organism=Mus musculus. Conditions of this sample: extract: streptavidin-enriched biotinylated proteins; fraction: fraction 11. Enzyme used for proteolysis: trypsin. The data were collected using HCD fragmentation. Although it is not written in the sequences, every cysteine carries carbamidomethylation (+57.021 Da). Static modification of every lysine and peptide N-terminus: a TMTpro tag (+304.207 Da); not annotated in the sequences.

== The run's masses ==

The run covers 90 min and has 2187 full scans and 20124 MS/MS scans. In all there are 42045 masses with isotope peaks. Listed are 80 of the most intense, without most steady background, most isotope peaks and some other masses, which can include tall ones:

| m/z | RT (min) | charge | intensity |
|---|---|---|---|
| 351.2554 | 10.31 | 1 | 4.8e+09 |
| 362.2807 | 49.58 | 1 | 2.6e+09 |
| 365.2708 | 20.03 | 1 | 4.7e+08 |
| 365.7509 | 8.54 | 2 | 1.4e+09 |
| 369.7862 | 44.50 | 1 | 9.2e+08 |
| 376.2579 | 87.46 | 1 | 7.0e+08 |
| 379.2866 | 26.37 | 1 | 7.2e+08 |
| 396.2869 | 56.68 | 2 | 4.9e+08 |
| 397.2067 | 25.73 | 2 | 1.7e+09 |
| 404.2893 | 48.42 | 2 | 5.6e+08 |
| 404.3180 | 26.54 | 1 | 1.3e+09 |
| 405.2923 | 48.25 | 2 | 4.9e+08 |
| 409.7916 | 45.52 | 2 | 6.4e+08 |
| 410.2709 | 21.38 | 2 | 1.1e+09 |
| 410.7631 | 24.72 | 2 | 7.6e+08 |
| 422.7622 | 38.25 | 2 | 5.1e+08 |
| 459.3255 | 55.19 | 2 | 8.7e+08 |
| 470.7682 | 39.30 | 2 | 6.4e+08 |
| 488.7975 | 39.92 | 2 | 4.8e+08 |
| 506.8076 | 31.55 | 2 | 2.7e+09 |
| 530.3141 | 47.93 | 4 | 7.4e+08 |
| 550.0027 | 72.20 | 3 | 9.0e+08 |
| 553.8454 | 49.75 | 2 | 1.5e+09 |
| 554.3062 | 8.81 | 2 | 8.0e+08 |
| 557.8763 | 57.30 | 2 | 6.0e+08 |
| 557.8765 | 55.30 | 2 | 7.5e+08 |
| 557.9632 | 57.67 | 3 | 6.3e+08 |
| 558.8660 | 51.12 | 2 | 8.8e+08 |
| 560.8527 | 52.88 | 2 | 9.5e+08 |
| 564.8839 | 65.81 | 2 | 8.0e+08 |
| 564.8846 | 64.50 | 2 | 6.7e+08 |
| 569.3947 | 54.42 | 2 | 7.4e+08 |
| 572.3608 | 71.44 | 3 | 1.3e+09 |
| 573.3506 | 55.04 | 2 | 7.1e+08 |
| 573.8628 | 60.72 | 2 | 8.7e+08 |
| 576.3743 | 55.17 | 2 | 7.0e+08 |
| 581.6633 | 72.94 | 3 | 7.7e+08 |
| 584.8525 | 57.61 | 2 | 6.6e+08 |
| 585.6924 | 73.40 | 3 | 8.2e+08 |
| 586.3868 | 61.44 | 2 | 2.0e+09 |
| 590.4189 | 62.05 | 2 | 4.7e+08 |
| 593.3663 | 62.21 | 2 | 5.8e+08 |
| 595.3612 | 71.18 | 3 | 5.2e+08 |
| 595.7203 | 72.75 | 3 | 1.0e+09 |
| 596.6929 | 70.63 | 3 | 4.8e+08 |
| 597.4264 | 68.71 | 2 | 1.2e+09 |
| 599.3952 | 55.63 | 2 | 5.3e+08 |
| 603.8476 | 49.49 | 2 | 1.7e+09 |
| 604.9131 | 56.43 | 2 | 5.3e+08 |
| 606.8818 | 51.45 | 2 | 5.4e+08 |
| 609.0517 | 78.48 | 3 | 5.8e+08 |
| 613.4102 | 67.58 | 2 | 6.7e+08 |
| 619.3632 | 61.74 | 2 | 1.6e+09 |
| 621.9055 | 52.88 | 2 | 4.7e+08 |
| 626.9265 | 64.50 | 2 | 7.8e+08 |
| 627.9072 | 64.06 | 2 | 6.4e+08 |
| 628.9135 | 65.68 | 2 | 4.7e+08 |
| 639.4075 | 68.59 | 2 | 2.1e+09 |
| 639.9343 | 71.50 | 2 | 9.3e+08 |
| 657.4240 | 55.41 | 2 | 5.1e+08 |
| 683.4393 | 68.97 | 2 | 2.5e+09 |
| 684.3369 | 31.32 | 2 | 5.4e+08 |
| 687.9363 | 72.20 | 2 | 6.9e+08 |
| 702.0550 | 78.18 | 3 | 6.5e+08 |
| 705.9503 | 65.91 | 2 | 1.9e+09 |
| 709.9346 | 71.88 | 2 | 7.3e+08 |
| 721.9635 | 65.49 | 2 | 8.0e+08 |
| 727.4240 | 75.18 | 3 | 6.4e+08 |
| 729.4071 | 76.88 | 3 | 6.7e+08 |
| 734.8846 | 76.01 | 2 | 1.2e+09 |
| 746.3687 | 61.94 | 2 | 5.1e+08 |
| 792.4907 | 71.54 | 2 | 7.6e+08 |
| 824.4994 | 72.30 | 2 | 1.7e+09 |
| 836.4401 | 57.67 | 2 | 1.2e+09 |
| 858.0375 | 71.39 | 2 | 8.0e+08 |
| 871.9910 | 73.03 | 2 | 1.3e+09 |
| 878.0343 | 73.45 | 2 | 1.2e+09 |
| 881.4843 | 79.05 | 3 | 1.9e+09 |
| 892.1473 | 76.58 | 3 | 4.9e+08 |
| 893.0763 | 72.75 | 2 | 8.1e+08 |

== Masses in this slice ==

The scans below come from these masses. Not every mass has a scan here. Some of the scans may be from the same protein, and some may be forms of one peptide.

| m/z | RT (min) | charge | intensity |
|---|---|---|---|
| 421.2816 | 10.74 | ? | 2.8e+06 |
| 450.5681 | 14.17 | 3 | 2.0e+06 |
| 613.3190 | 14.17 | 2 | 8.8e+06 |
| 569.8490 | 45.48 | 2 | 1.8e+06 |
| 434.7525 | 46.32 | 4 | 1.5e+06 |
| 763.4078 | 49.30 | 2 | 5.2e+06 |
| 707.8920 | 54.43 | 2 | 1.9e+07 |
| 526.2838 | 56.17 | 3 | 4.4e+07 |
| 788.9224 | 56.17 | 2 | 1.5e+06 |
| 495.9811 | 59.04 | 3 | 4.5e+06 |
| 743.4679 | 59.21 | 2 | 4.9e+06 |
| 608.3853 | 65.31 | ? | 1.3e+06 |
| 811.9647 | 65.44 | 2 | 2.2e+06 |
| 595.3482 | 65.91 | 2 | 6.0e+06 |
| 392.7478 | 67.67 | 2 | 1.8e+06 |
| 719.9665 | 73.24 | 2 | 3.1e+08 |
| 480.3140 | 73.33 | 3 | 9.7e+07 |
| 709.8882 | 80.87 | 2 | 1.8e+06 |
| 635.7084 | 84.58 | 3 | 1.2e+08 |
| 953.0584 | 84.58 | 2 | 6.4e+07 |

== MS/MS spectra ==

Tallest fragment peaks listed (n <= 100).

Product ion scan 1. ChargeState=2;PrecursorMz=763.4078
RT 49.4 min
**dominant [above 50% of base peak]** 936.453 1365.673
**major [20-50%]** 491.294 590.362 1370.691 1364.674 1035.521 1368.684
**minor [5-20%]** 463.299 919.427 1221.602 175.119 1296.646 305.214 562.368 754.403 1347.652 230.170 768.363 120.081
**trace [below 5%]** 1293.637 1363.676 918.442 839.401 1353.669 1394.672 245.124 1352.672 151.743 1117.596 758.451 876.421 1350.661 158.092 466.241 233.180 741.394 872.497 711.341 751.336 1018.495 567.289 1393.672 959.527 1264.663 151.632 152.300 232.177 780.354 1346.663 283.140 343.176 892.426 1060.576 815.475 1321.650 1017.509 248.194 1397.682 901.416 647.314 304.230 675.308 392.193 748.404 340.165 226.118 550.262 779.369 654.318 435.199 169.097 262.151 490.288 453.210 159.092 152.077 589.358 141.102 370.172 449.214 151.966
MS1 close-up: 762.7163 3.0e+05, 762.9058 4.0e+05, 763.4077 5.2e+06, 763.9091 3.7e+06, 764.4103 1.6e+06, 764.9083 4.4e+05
Interpreted peaks: 175.119 y1, 262.151 y2, 466.241 y4, 567.289 y5, 654.318 y6, 711.341 y7, 768.363 y8, 839.401 y9, 936.453 y10, 1035.521 y11, 491.294 b1, 590.362 b2, 758.451 b4, 815.475 b5, 872.497 b6, 959.527 b7, 1060.576 b8, 1117.596 b9, 1264.663 b10, 158.092 y1-NH3, 245.124 y2-NH3, 392.193 y3-NH3, 449.214 y4-NH3, 550.262 y5-NH3, 751.336 y8-NH3, 918.442 y10-H2O, 919.427 y10-NH3, 1017.509 y11-H2O, 1018.495 y11-NH3, 463.299 a1, 562.368 a2, 754.403 prec-H2O^2+, 141.102 PA-CO internal, 169.097 PA internal, 226.118 PAG internal, 283.140 PAGG internal, 370.172 PAGGS internal, 120.081 immonium F, 159.092 immonium W, 305.214 tag ion
Call: WVPAGGSTGFSR (confidence 0.99)

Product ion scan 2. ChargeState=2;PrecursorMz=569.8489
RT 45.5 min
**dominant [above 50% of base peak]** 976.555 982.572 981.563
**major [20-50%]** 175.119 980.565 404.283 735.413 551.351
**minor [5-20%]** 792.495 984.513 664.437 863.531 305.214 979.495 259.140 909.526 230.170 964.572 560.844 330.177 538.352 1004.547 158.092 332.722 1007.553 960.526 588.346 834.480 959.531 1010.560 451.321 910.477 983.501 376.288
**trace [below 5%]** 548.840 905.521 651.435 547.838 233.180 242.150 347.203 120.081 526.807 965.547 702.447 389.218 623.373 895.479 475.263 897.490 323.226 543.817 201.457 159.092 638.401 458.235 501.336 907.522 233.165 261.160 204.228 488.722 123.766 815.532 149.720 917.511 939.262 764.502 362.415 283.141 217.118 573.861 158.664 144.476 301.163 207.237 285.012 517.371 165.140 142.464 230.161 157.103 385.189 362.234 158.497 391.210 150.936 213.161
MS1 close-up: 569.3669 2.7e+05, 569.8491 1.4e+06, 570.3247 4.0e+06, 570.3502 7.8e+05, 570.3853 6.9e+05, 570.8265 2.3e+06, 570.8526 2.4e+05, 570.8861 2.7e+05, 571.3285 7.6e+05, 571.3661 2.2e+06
Interpreted peaks: 175.119 y1, 347.203 y3, 475.263 y4, 588.346 y5, 735.413 y6, 404.283 b1, 551.351 b2, 664.437 b3, 792.495 b4, 863.531 b5, 964.572 b6, 158.092 y1-NH3, 259.140 y2-NH3, 330.177 y3-NH3, 458.235 y4-NH3, 376.288 a1, 764.502 a4, 560.844 prec-H2O^2+, 389.218 FLQ internal, 120.081 immonium F, 305.214 tag ion
Call: VFLQATR (confidence 0.99)

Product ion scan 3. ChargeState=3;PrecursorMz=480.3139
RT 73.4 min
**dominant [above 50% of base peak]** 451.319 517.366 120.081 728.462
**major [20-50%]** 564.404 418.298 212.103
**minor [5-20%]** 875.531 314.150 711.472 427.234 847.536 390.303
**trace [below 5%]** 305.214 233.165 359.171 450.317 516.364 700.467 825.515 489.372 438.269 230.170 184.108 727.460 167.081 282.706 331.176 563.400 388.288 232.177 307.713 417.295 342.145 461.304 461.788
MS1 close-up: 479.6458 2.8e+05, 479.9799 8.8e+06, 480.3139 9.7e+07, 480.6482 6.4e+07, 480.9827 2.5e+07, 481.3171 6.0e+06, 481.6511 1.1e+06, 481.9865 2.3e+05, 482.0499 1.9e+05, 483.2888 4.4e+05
Interpreted peaks: 451.319 y1, 564.404 y2, 282.706 y2^2+, 711.472 y3, 825.515 y4, 461.788 y5^2+, 418.298 b1, 517.366 b2, 728.462 b4, 875.531 b5, 390.303 a1, 489.372 a2, 700.467 a4, 847.536 a5, 184.108 PN-CO internal, 212.103 PN internal, 359.171 PNF internal, 120.081 immonium F, 305.214 tag ion
Call: IVPNFIK (confidence 0.99)

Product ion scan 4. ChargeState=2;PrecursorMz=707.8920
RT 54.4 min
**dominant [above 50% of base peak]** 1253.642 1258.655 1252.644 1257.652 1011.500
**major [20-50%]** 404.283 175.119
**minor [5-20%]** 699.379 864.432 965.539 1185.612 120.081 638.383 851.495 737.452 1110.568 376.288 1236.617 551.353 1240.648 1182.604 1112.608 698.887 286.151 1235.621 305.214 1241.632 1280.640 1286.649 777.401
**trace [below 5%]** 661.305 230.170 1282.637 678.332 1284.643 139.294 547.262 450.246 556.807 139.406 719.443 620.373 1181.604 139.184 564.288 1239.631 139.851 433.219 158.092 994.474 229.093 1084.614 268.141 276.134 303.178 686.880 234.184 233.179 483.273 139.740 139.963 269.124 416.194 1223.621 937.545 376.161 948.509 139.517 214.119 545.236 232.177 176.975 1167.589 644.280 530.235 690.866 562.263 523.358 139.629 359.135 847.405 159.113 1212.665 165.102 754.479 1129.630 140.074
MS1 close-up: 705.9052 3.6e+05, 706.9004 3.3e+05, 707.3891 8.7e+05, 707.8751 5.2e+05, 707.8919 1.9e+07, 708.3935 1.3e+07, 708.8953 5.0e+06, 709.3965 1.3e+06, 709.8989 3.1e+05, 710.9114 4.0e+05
Interpreted peaks: 175.119 y1, 303.178 y2, 450.246 y3, 564.288 y4, 678.332 y5, 777.401 y6, 864.432 y7, 1011.500 y8, 404.283 b1, 551.353 b2, 638.383 b3, 737.452 b4, 851.495 b5, 965.539 b6, 1112.608 b7, 158.092 y1-NH3, 286.151 y2-NH3, 433.219 y3-NH3, 547.262 y4-NH3, 661.305 y5-NH3, 847.405 y7-NH3, 994.474 y8-NH3, 620.373 b3-H2O, 719.443 b4-H2O, 948.509 b6-NH3, 376.288 a1, 523.358 a2, 937.545 a6, 1084.614 a7, 698.887 prec-H2O^2+, 699.379 prec-NH3^2+, 376.161 NNF internal, 120.081 immonium F, 305.214 tag ion
Call: VFSVNNFQR (confidence 0.99)

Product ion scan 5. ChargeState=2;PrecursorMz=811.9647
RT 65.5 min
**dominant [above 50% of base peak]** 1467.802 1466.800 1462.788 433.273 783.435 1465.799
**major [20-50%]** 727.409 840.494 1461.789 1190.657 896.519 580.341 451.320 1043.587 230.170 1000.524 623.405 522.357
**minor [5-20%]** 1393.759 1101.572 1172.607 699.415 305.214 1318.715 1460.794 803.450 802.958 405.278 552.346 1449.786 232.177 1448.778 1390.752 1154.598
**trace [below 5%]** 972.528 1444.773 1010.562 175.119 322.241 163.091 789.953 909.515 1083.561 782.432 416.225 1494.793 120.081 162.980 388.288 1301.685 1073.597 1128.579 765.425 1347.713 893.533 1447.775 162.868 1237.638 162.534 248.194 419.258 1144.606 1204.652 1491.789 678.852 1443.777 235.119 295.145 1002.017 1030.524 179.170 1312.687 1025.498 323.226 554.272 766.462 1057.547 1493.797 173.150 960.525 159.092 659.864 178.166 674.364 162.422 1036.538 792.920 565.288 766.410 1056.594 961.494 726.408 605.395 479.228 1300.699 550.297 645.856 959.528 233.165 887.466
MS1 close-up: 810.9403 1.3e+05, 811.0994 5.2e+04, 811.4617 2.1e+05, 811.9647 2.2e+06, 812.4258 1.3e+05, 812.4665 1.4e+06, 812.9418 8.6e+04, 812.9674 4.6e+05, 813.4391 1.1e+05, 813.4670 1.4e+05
Interpreted peaks: 451.320 y1, 522.357 y2, 623.405 y3, 783.435 y4, 896.519 y5, 1043.587 y6, 1190.657 y7, 433.273 b1, 580.341 b2, 727.409 b3, 840.494 b4, 1000.524 b5, 1101.572 b6, 1172.607 b7, 605.395 y3-H2O, 765.425 y4-H2O, 766.410 y4-NH3, 1083.561 b6-H2O, 1154.598 b7-H2O, 405.278 a1, 552.346 a2, 699.415 a3, 972.528 a5, 802.958 prec-H2O^2+, 803.450 prec-NH3^2+, 295.145 FF internal, 120.081 immonium F, 305.214 tag ion
Call: QFFICTAK (confidence 0.99)

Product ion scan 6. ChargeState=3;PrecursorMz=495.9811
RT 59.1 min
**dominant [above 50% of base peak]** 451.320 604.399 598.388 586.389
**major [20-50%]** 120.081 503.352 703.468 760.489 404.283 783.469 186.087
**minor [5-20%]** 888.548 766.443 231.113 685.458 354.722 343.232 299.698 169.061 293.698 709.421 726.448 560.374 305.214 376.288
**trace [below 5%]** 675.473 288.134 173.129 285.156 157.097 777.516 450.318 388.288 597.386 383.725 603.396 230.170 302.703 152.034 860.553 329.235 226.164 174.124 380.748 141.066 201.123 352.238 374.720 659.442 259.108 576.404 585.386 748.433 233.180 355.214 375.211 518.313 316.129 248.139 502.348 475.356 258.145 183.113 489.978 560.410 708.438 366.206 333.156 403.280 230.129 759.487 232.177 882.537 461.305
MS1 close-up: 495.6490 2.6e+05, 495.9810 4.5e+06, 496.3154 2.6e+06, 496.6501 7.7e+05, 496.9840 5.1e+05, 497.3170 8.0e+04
Interpreted peaks: 451.320 y1, 226.164 y1^2+, 598.388 y2, 299.698 y2^2+, 726.448 y3, 783.469 y4, 882.537 y5, 404.283 b1, 503.352 b2, 604.399 b3, 703.468 b4, 760.489 b5, 888.548 b6, 708.438 y3-H2O, 709.421 y3-NH3, 355.214 y3-NH3^2+, 766.443 y4-NH3, 383.725 y4-NH3^2+, 586.389 b3-H2O, 685.458 b4-H2O, 376.288 a1, 475.356 a2, 576.404 a3, 675.473 a4, 860.553 a6, 489.978 prec-H2O^3+, 157.097 VG internal, 173.129 VT-CO internal, 183.113 VT-H2O internal, 186.087 GQ internal, 201.123 VT internal, 258.145 TVG internal, 285.156 VGQ internal, 333.156 GQF internal, 120.081 immonium F, 305.214 tag ion
Call: VVTVGQFK (confidence 0.99)

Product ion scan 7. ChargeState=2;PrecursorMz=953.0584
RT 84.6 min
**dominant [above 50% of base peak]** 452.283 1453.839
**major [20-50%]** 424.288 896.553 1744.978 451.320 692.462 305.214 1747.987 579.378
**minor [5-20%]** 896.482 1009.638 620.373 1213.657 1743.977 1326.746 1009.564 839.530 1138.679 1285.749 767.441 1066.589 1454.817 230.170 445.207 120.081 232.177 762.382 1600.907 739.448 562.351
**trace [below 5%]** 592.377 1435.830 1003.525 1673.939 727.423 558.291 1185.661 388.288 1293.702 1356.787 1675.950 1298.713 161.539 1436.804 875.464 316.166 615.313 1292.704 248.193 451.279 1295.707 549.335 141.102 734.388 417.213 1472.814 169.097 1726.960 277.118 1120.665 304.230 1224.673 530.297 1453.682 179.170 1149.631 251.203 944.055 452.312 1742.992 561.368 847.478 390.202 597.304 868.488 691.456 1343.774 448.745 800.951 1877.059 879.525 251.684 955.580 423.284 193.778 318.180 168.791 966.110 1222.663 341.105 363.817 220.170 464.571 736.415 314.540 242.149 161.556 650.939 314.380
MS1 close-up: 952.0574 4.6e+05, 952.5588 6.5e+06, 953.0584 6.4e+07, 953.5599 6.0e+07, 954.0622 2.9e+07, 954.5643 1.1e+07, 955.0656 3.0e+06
Interpreted peaks: 451.320 y1, 579.378 y2, 692.462 y3, 839.530 y4, 896.553 y5, 1009.638 y6, 1138.679 y7, 1285.749 y8, 1356.787 y9, 1453.839 y10, 727.423 y10^2+, 452.283 b1, 549.335 b2, 620.373 b3, 767.441 b4, 896.482 b5, 1009.564 b6, 1066.589 b7, 1213.657 b8, 1326.746 b9, 561.368 y2-H2O, 562.351 y2-NH3, 879.525 y5-NH3, 1120.665 y7-H2O, 1435.830 y10-H2O, 424.288 a1, 592.377 a3, 739.448 a4, 868.488 a5, 1185.661 a8, 944.055 prec-H2O^2+, 141.102 PA-CO internal, 169.097 PA internal, 242.149 LQ internal, 277.118 FE internal, 316.166 PAF internal, 318.180 LGF internal, 390.202 FEL internal, 445.207 PAFE internal, 558.291 PAFEL internal, 615.313 PAFELG internal, 120.081 immonium F, 305.214 tag ion
Call: FPAFELGFLQK (confidence 0.99)

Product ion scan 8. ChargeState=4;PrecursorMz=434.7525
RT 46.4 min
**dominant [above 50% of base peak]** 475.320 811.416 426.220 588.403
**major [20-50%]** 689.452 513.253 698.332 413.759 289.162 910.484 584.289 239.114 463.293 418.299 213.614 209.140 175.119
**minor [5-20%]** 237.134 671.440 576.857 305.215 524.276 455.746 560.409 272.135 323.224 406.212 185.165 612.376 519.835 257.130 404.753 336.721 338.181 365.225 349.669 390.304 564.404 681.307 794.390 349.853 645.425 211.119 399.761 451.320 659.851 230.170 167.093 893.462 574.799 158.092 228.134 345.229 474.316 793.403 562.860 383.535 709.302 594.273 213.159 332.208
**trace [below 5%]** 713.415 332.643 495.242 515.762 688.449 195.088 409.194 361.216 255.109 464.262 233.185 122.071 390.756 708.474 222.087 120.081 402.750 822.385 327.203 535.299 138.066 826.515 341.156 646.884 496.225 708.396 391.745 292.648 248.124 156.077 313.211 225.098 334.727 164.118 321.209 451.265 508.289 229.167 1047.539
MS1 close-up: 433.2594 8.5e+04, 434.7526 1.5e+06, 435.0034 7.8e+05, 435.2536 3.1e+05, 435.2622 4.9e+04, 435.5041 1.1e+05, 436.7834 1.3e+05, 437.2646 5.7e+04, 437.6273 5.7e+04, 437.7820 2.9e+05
Interpreted peaks: 175.119 y1, 289.162 y2, 426.220 y3, 213.614 y3^2+, 513.253 y4, 257.130 y4^2+, 584.289 y5, 292.648 y5^2+, 698.332 y6, 349.669 y6^2+, 811.416 y7, 406.212 y7^2+, 910.484 y8, 455.746 y8^2+, 1047.539 y9, 524.276 y9^2+, 349.853 y9^3+, 574.799 y10^2+, 383.535 y10^3+, 659.851 y12^2+, 418.299 b1, 475.320 b2, 588.403 b3, 689.452 b4, 826.515 b5, 413.759 b5^2+, 463.293 b6^2+, 519.835 b7^2+, 576.857 b8^2+, 612.376 b9^2+, 158.092 y1-NH3, 272.135 y2-NH3, 409.194 y3-NH3, 495.242 y4-H2O, 496.225 y4-NH3, 248.124 y4-H2O^2+, 681.307 y6-NH3, 341.156 y6-NH3^2+, 793.403 y7-H2O, 794.390 y7-NH3, 893.462 y8-NH3, 515.762 y9-NH3^2+, 671.440 b4-H2O, 404.753 b5-H2O^2+, 646.884 b10-H2O^2+, 390.304 a1, 560.409 a3, 185.165 VL-CO internal, 209.140 HV-CO internal, 211.119 TH-CO internal, 213.159 VL internal, 225.098 SH internal, 228.134 LN internal, 237.134 HV internal, 239.114 TH internal, 327.203 VLN internal, 338.181 THV internal, 451.265 ITHV internal, 464.262 HVLN internal, 305.215 tag ion
Call: LGITHVLNASHNR (confidence 0.99)

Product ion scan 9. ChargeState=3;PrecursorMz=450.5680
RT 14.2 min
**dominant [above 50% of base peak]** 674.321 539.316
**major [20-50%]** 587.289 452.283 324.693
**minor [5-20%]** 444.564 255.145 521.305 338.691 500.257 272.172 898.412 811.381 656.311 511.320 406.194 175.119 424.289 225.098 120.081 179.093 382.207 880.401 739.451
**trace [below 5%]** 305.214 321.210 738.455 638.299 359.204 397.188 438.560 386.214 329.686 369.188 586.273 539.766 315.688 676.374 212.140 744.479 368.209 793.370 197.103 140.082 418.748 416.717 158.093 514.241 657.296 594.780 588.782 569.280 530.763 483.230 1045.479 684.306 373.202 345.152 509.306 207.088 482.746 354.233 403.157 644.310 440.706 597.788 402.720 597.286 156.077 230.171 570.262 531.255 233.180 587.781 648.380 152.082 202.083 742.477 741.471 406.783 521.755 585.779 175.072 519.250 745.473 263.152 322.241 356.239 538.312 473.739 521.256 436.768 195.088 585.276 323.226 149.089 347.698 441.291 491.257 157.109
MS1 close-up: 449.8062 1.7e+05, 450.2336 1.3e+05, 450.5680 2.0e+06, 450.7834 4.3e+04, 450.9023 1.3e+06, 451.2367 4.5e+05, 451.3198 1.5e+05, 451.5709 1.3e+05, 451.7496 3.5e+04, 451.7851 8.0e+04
Interpreted peaks: 175.119 y1, 272.172 y2, 386.214 y3, 500.257 y4, 587.289 y5, 674.321 y6, 811.381 y7, 406.194 y7^2+, 898.412 y8, 452.283 b1, 539.316 b2, 676.374 b3, 338.691 b3^2+, 382.207 b4^2+, 482.746 b6^2+, 539.766 b7^2+, 157.109 y1-H2O, 158.093 y1-NH3, 255.145 y2-NH3, 369.188 y3-NH3, 483.230 y4-NH3, 569.280 y5-H2O, 570.262 y5-NH3, 656.311 y6-H2O, 657.296 y6-NH3, 793.370 y7-H2O, 397.188 y7-H2O^2+, 880.401 y8-H2O, 440.706 y8-H2O^2+, 521.305 b2-H2O, 329.686 b3-H2O^2+, 373.202 b4-H2O^2+, 416.717 b5-H2O^2+, 473.739 b6-H2O^2+, 530.763 b7-H2O^2+, 531.255 b7-NH3^2+, 424.289 a1, 511.320 a2, 648.380 a3, 444.564 prec-H2O^3+, 175.072 SS internal, 197.103 SH-CO internal, 202.083 SN internal, 207.088 SH-H2O internal, 225.098 SH internal, 403.157 SSNN internal, 120.081 immonium F, 305.214 tag ion
Call: FSHSSNNPR (confidence 0.99)

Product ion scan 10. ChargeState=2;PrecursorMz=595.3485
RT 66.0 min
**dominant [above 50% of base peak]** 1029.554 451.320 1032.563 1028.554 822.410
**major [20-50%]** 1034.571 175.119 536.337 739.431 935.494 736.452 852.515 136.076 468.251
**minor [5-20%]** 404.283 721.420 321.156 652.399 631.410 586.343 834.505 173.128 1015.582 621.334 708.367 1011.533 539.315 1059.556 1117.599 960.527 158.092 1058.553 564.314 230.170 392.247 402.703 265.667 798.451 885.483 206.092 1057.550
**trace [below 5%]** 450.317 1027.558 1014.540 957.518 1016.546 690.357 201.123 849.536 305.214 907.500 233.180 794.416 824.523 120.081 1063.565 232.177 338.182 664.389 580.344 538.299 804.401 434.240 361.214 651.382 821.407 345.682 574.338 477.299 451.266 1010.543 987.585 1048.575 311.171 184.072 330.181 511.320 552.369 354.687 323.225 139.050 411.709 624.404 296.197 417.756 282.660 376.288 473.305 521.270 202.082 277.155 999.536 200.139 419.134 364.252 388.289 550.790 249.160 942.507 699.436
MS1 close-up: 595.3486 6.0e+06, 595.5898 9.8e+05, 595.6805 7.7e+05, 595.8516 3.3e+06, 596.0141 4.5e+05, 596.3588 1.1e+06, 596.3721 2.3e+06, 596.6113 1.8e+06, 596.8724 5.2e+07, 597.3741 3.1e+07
Interpreted peaks: 175.119 y1, 338.182 y2, 451.266 y3, 538.299 y4, 651.382 y5, 798.451 y6, 392.247 b1, 539.315 b2, 652.399 b3, 739.431 b4, 852.515 b5, 1015.582 b6, 158.092 y1-NH3, 321.156 y2-NH3, 434.240 y3-NH3, 521.270 y4-NH3, 721.420 b4-H2O, 834.505 b5-H2O, 364.252 a1, 511.320 a2, 624.404 a3, 824.523 a5, 987.585 a6, 586.343 prec-H2O^2+, 120.081 immonium F, 136.076 immonium Y, 305.214 tag ion
Call: SFLSLYR (confidence 0.99)

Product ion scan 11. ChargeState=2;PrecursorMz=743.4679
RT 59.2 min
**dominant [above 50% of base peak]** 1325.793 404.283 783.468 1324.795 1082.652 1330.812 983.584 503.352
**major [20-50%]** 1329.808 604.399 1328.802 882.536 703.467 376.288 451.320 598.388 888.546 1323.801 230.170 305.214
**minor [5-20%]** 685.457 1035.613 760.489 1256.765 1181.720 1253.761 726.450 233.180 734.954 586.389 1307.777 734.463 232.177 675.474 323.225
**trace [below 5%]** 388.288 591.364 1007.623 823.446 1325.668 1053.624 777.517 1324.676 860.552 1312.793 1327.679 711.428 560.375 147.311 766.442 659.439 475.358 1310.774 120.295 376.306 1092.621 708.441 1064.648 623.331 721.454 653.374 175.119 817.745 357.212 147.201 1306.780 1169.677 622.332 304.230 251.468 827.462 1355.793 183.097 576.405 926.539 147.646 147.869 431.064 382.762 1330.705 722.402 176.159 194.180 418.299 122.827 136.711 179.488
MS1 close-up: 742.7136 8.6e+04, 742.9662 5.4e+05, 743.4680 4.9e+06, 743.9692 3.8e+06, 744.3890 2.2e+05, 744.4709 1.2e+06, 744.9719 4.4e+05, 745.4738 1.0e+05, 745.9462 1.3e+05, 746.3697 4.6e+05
Same neutral mass as scan 6, in a different charge state and at about the same time. Recurring here: that scan's b4, b5, b6, y1, y2, y3, y4 and y5.
Interpreted peaks: 451.320 y1, 598.388 y2, 726.450 y3, 783.468 y4, 882.536 y5, 983.584 y6, 1082.652 y7, 404.283 b1, 503.352 b2, 604.399 b3, 703.467 b4, 760.489 b5, 888.546 b6, 1035.613 b7, 708.441 y3-H2O, 766.442 y4-NH3, 1064.648 y7-H2O, 586.389 b3-H2O, 685.457 b4-H2O, 376.288 a1, 475.358 a2, 576.405 a3, 675.474 a4, 860.552 a6, 1007.623 a7, 734.463 prec-H2O^2+, 734.954 prec-NH3^2+, 357.212 VTVG internal, 305.214 tag ion
Call: VVTVGQFK (confidence 0.99)

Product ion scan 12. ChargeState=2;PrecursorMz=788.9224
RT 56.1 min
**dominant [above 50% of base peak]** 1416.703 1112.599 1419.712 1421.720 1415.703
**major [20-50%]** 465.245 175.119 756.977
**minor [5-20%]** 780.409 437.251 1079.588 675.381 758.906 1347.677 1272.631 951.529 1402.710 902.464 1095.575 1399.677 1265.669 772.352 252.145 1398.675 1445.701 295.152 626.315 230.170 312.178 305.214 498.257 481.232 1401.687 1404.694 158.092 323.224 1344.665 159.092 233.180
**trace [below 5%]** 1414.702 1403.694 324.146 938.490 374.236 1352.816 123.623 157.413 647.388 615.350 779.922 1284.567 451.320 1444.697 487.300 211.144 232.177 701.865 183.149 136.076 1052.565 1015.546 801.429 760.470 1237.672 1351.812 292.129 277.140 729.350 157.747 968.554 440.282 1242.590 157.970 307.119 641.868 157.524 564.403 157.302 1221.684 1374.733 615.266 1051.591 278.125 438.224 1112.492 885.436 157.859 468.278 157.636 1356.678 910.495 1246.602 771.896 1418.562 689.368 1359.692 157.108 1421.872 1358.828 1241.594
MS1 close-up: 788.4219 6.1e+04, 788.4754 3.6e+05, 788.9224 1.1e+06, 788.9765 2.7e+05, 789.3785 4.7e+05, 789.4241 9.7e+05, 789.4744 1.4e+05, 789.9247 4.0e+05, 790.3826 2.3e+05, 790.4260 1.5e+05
Interpreted peaks: 175.119 y1, 312.178 y2, 498.257 y3, 626.315 y4, 902.464 y6, 1015.546 y7, 1112.599 y8, 465.245 b1, 675.381 b3, 951.529 b5, 1079.588 b6, 1265.669 b7, 701.865 b8^2+, 157.108 y1-H2O, 158.092 y1-NH3, 295.152 y2-NH3, 481.232 y3-NH3, 772.352 y5-NH3, 885.436 y6-NH3, 1095.575 y8-NH3, 437.251 a1, 647.388 a3, 1051.591 a6, 1237.672 a7, 779.922 prec-H2O^2+, 780.409 prec-NH3^2+, 615.266 YQWH internal, 615.350 PLLYQ internal, 801.429 PLLYQW internal, 136.076 immonium Y, 159.092 immonium W, 305.214 tag ion
Call: CPLLYQWHR (confidence 0.99)

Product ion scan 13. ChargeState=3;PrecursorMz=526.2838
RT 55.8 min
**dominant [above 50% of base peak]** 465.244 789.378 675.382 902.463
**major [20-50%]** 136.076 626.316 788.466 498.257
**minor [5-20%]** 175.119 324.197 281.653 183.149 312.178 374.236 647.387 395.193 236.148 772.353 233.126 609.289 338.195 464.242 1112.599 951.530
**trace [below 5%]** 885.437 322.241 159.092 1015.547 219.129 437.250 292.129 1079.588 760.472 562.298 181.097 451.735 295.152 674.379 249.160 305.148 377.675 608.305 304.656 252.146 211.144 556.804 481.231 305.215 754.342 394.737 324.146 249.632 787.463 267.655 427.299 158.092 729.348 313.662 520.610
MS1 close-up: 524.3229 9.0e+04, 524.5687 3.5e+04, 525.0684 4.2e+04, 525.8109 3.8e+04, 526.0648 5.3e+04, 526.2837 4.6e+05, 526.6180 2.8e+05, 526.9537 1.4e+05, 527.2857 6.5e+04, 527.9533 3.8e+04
Same neutral mass as scan 12, in a different charge state and at about the same time. The peaks in common include scan 12's b6, y1, y2, y3, y4, y6, y7 and y8.
Interpreted peaks: 175.119 y1, 312.178 y2, 498.257 y3, 249.632 y3^2+, 626.316 y4, 313.662 y4^2+, 789.378 y5, 395.193 y5^2+, 902.463 y6, 451.735 y6^2+, 1015.547 y7, 1112.599 y8, 556.804 y8^2+, 465.244 b1, 562.298 b2, 675.382 b3, 788.466 b4, 951.530 b5, 1079.588 b6, 158.092 y1-NH3, 295.152 y2-NH3, 481.231 y3-NH3, 608.305 y4-H2O, 609.289 y4-NH3, 305.148 y4-NH3^2+, 772.353 y5-NH3, 885.437 y6-NH3, 437.250 a1, 647.387 a3, 760.472 a4, 520.610 prec-NH3^3+, 183.149 PL-CO internal, 211.144 PL internal, 292.129 YQ internal, 324.146 WH internal, 136.076 immonium Y, 159.092 immonium W, 305.215 tag ion
Call: CPLLYQWHR (confidence 0.99)

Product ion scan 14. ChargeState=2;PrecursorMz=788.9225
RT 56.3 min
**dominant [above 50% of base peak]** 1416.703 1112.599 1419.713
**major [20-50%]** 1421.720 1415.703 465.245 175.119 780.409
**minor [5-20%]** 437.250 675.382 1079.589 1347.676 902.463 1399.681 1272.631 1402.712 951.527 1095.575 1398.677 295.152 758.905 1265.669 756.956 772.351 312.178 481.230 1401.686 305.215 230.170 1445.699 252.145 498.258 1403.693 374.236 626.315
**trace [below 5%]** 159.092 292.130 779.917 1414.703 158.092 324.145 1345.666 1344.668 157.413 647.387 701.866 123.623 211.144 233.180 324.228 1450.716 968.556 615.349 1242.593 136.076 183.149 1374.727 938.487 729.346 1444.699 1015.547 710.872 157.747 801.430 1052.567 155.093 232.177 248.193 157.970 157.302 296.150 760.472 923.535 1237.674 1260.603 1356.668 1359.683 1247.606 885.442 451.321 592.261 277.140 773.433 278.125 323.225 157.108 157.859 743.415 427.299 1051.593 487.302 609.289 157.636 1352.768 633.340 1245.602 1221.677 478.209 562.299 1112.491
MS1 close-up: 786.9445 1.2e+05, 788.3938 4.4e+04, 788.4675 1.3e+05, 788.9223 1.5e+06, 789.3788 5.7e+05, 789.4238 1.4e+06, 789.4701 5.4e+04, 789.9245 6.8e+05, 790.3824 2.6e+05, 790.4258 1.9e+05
Same precursor as scan 12 and at about the same time. The peaks in common include scan 12's b8^2+, y1, y2, y3, y4, y6, y7 and y8.
Interpreted peaks: 175.119 y1, 312.178 y2, 498.258 y3, 626.315 y4, 902.463 y6, 1015.547 y7, 1112.599 y8, 465.245 b1, 562.299 b2, 675.382 b3, 951.527 b5, 1079.589 b6, 1265.669 b7, 701.866 b8^2+, 157.108 y1-H2O, 158.092 y1-NH3, 295.152 y2-NH3, 481.230 y3-NH3, 609.289 y4-NH3, 772.351 y5-NH3, 885.442 y6-NH3, 1095.575 y8-NH3, 437.250 a1, 647.387 a3, 923.535 a5, 1051.593 a6, 1237.674 a7, 779.917 prec-H2O^2+, 780.409 prec-NH3^2+, 183.149 PL-CO internal, 211.144 PL internal, 292.130 YQ internal, 296.150 WH-CO internal, 324.145 WH internal, 324.228 PLL internal, 478.209 YQW internal, 615.349 PLLYQ internal, 801.430 PLLYQW internal, 136.076 immonium Y, 159.092 immonium W, 305.215 tag ion
Call: CPLLYQWHR (confidence 0.99)

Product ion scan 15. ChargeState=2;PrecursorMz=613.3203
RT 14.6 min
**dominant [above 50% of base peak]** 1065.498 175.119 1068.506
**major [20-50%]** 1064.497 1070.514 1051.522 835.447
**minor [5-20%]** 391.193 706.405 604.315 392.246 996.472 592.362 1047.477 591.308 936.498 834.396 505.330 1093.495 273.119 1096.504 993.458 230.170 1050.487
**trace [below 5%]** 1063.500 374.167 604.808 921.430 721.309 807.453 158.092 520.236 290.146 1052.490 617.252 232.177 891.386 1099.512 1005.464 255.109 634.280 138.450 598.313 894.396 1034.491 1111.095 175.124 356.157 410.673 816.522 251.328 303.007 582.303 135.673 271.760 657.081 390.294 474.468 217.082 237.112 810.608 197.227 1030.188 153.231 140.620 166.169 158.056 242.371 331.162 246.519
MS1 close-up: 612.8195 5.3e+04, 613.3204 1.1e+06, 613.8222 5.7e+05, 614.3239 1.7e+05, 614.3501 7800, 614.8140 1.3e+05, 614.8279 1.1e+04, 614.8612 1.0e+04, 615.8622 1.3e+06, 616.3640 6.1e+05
Interpreted peaks: 175.119 y1, 290.146 y2, 391.193 y3, 520.236 y4, 634.280 y5, 721.309 y6, 834.396 y7, 392.246 b1, 505.330 b2, 592.362 b3, 706.405 b4, 835.447 b5, 936.498 b6, 1051.522 b7, 158.092 y1-NH3, 273.119 y2-NH3, 374.167 y3-NH3, 617.252 y5-NH3, 1034.491 b7-NH3, 807.453 a5, 604.315 prec-H2O^2+, 604.808 prec-NH3^2+
Call: SLSNETDR (confidence 0.99)

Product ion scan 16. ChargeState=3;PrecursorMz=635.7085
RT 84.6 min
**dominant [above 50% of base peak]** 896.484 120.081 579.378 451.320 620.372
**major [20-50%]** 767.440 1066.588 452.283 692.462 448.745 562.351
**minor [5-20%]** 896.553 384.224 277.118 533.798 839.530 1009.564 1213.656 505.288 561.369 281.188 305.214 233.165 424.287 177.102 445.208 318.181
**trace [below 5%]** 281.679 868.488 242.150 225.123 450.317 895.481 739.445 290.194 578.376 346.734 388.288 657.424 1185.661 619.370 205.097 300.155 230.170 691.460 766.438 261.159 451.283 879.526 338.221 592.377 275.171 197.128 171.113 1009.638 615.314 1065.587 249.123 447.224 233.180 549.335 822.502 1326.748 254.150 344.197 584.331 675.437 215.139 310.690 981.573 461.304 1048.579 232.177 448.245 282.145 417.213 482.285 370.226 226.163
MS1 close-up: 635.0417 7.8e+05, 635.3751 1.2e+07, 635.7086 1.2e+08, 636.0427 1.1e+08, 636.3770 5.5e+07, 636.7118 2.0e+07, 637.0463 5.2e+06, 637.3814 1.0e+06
The same neutral mass as scan 7, at another charge and at about the same time. The peaks in common include scan 7's b8, b9, y1, y2, y3, y4, y5 and y6.
Interpreted peaks: 451.320 y1, 226.163 y1^2+, 579.378 y2, 290.194 y2^2+, 692.462 y3, 346.734 y3^2+, 839.530 y4, 896.553 y5, 1009.638 y6, 452.283 b1, 549.335 b2, 620.372 b3, 767.440 b4, 896.484 b5, 1009.564 b6, 1066.588 b7, 1213.656 b8, 1326.748 b9, 561.369 y2-H2O, 562.351 y2-NH3, 281.679 y2-NH3^2+, 675.437 y3-NH3, 338.221 y3-NH3^2+, 822.502 y4-NH3, 879.526 y5-NH3, 1048.579 b7-H2O, 424.287 a1, 592.377 a3, 739.445 a4, 868.488 a5, 981.573 a6, 1185.661 a8, 171.113 LG internal, 177.102 GF-CO internal, 205.097 GF internal, 233.165 FL-CO internal, 242.150 LQ internal, 249.123 FE-CO internal, 261.159 FL internal, 277.118 FE internal, 282.145 ELG-H2O internal, 300.155 ELG internal, 318.181 LGF internal, 445.208 PAFE internal, 447.224 FELG internal, 615.314 PAFELG internal, 120.081 immonium F, 305.214 tag ion
Call: FPAFELGFLQK (confidence 0.99)

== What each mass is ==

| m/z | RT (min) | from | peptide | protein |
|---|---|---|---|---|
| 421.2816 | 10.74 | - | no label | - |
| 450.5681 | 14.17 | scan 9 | FSHSSNNPR | Gpr158 |
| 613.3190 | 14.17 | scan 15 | SLSNETDR | Lancl2 |
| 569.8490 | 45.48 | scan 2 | VFLQATR | Gpr158 |
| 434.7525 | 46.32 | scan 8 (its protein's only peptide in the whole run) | LGITHVLNASHNR | Dusp26 (rests on one peptide) |
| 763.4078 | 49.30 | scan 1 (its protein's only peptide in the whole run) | WVPAGGSTGFSR | Enah (rests on one peptide) |
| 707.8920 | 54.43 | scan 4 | VFSVNNFQR | Gpr158 |
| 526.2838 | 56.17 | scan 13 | CPLLYQWHR | Lancl2 |
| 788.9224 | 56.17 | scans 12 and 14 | CPLLYQWHR | Lancl2 |
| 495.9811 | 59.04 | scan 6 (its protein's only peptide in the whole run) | VVTVGQFK | Vps29 (rests on one peptide) |
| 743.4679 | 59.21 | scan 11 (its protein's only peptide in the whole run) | VVTVGQFK | Vps29 (rests on one peptide) |
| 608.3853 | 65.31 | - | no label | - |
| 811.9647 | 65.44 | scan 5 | QFFICTAK | Ppia |
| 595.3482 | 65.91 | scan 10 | SFLSLYR | Lancl2 |
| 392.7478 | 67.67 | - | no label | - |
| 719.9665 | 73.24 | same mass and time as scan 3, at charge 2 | IVPNFIK | Lancl2 |
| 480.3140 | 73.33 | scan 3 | IVPNFIK | Lancl2 |
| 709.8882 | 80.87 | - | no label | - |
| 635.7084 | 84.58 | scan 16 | FPAFELGFLQK | Lancl2 |
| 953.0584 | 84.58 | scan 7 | FPAFELGFLQK | Lancl2 |

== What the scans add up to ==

- Scans 2, 4 and 9: 3 peptides of Metabotropic glycine receptor (Gpr158, Q8C419). These scans cover residues 190-196, 363-371 and 667-675 of its 1200 residues.
- Scans 3, 7, 10, 12, 13, 14, 15 and 16: 5 peptides of LanC-like protein 2 (Lancl2, Q9JJK2). These scans cover residues 69-75, 248-256, 309-316, 376-382 and 439-449 of its 450 residues.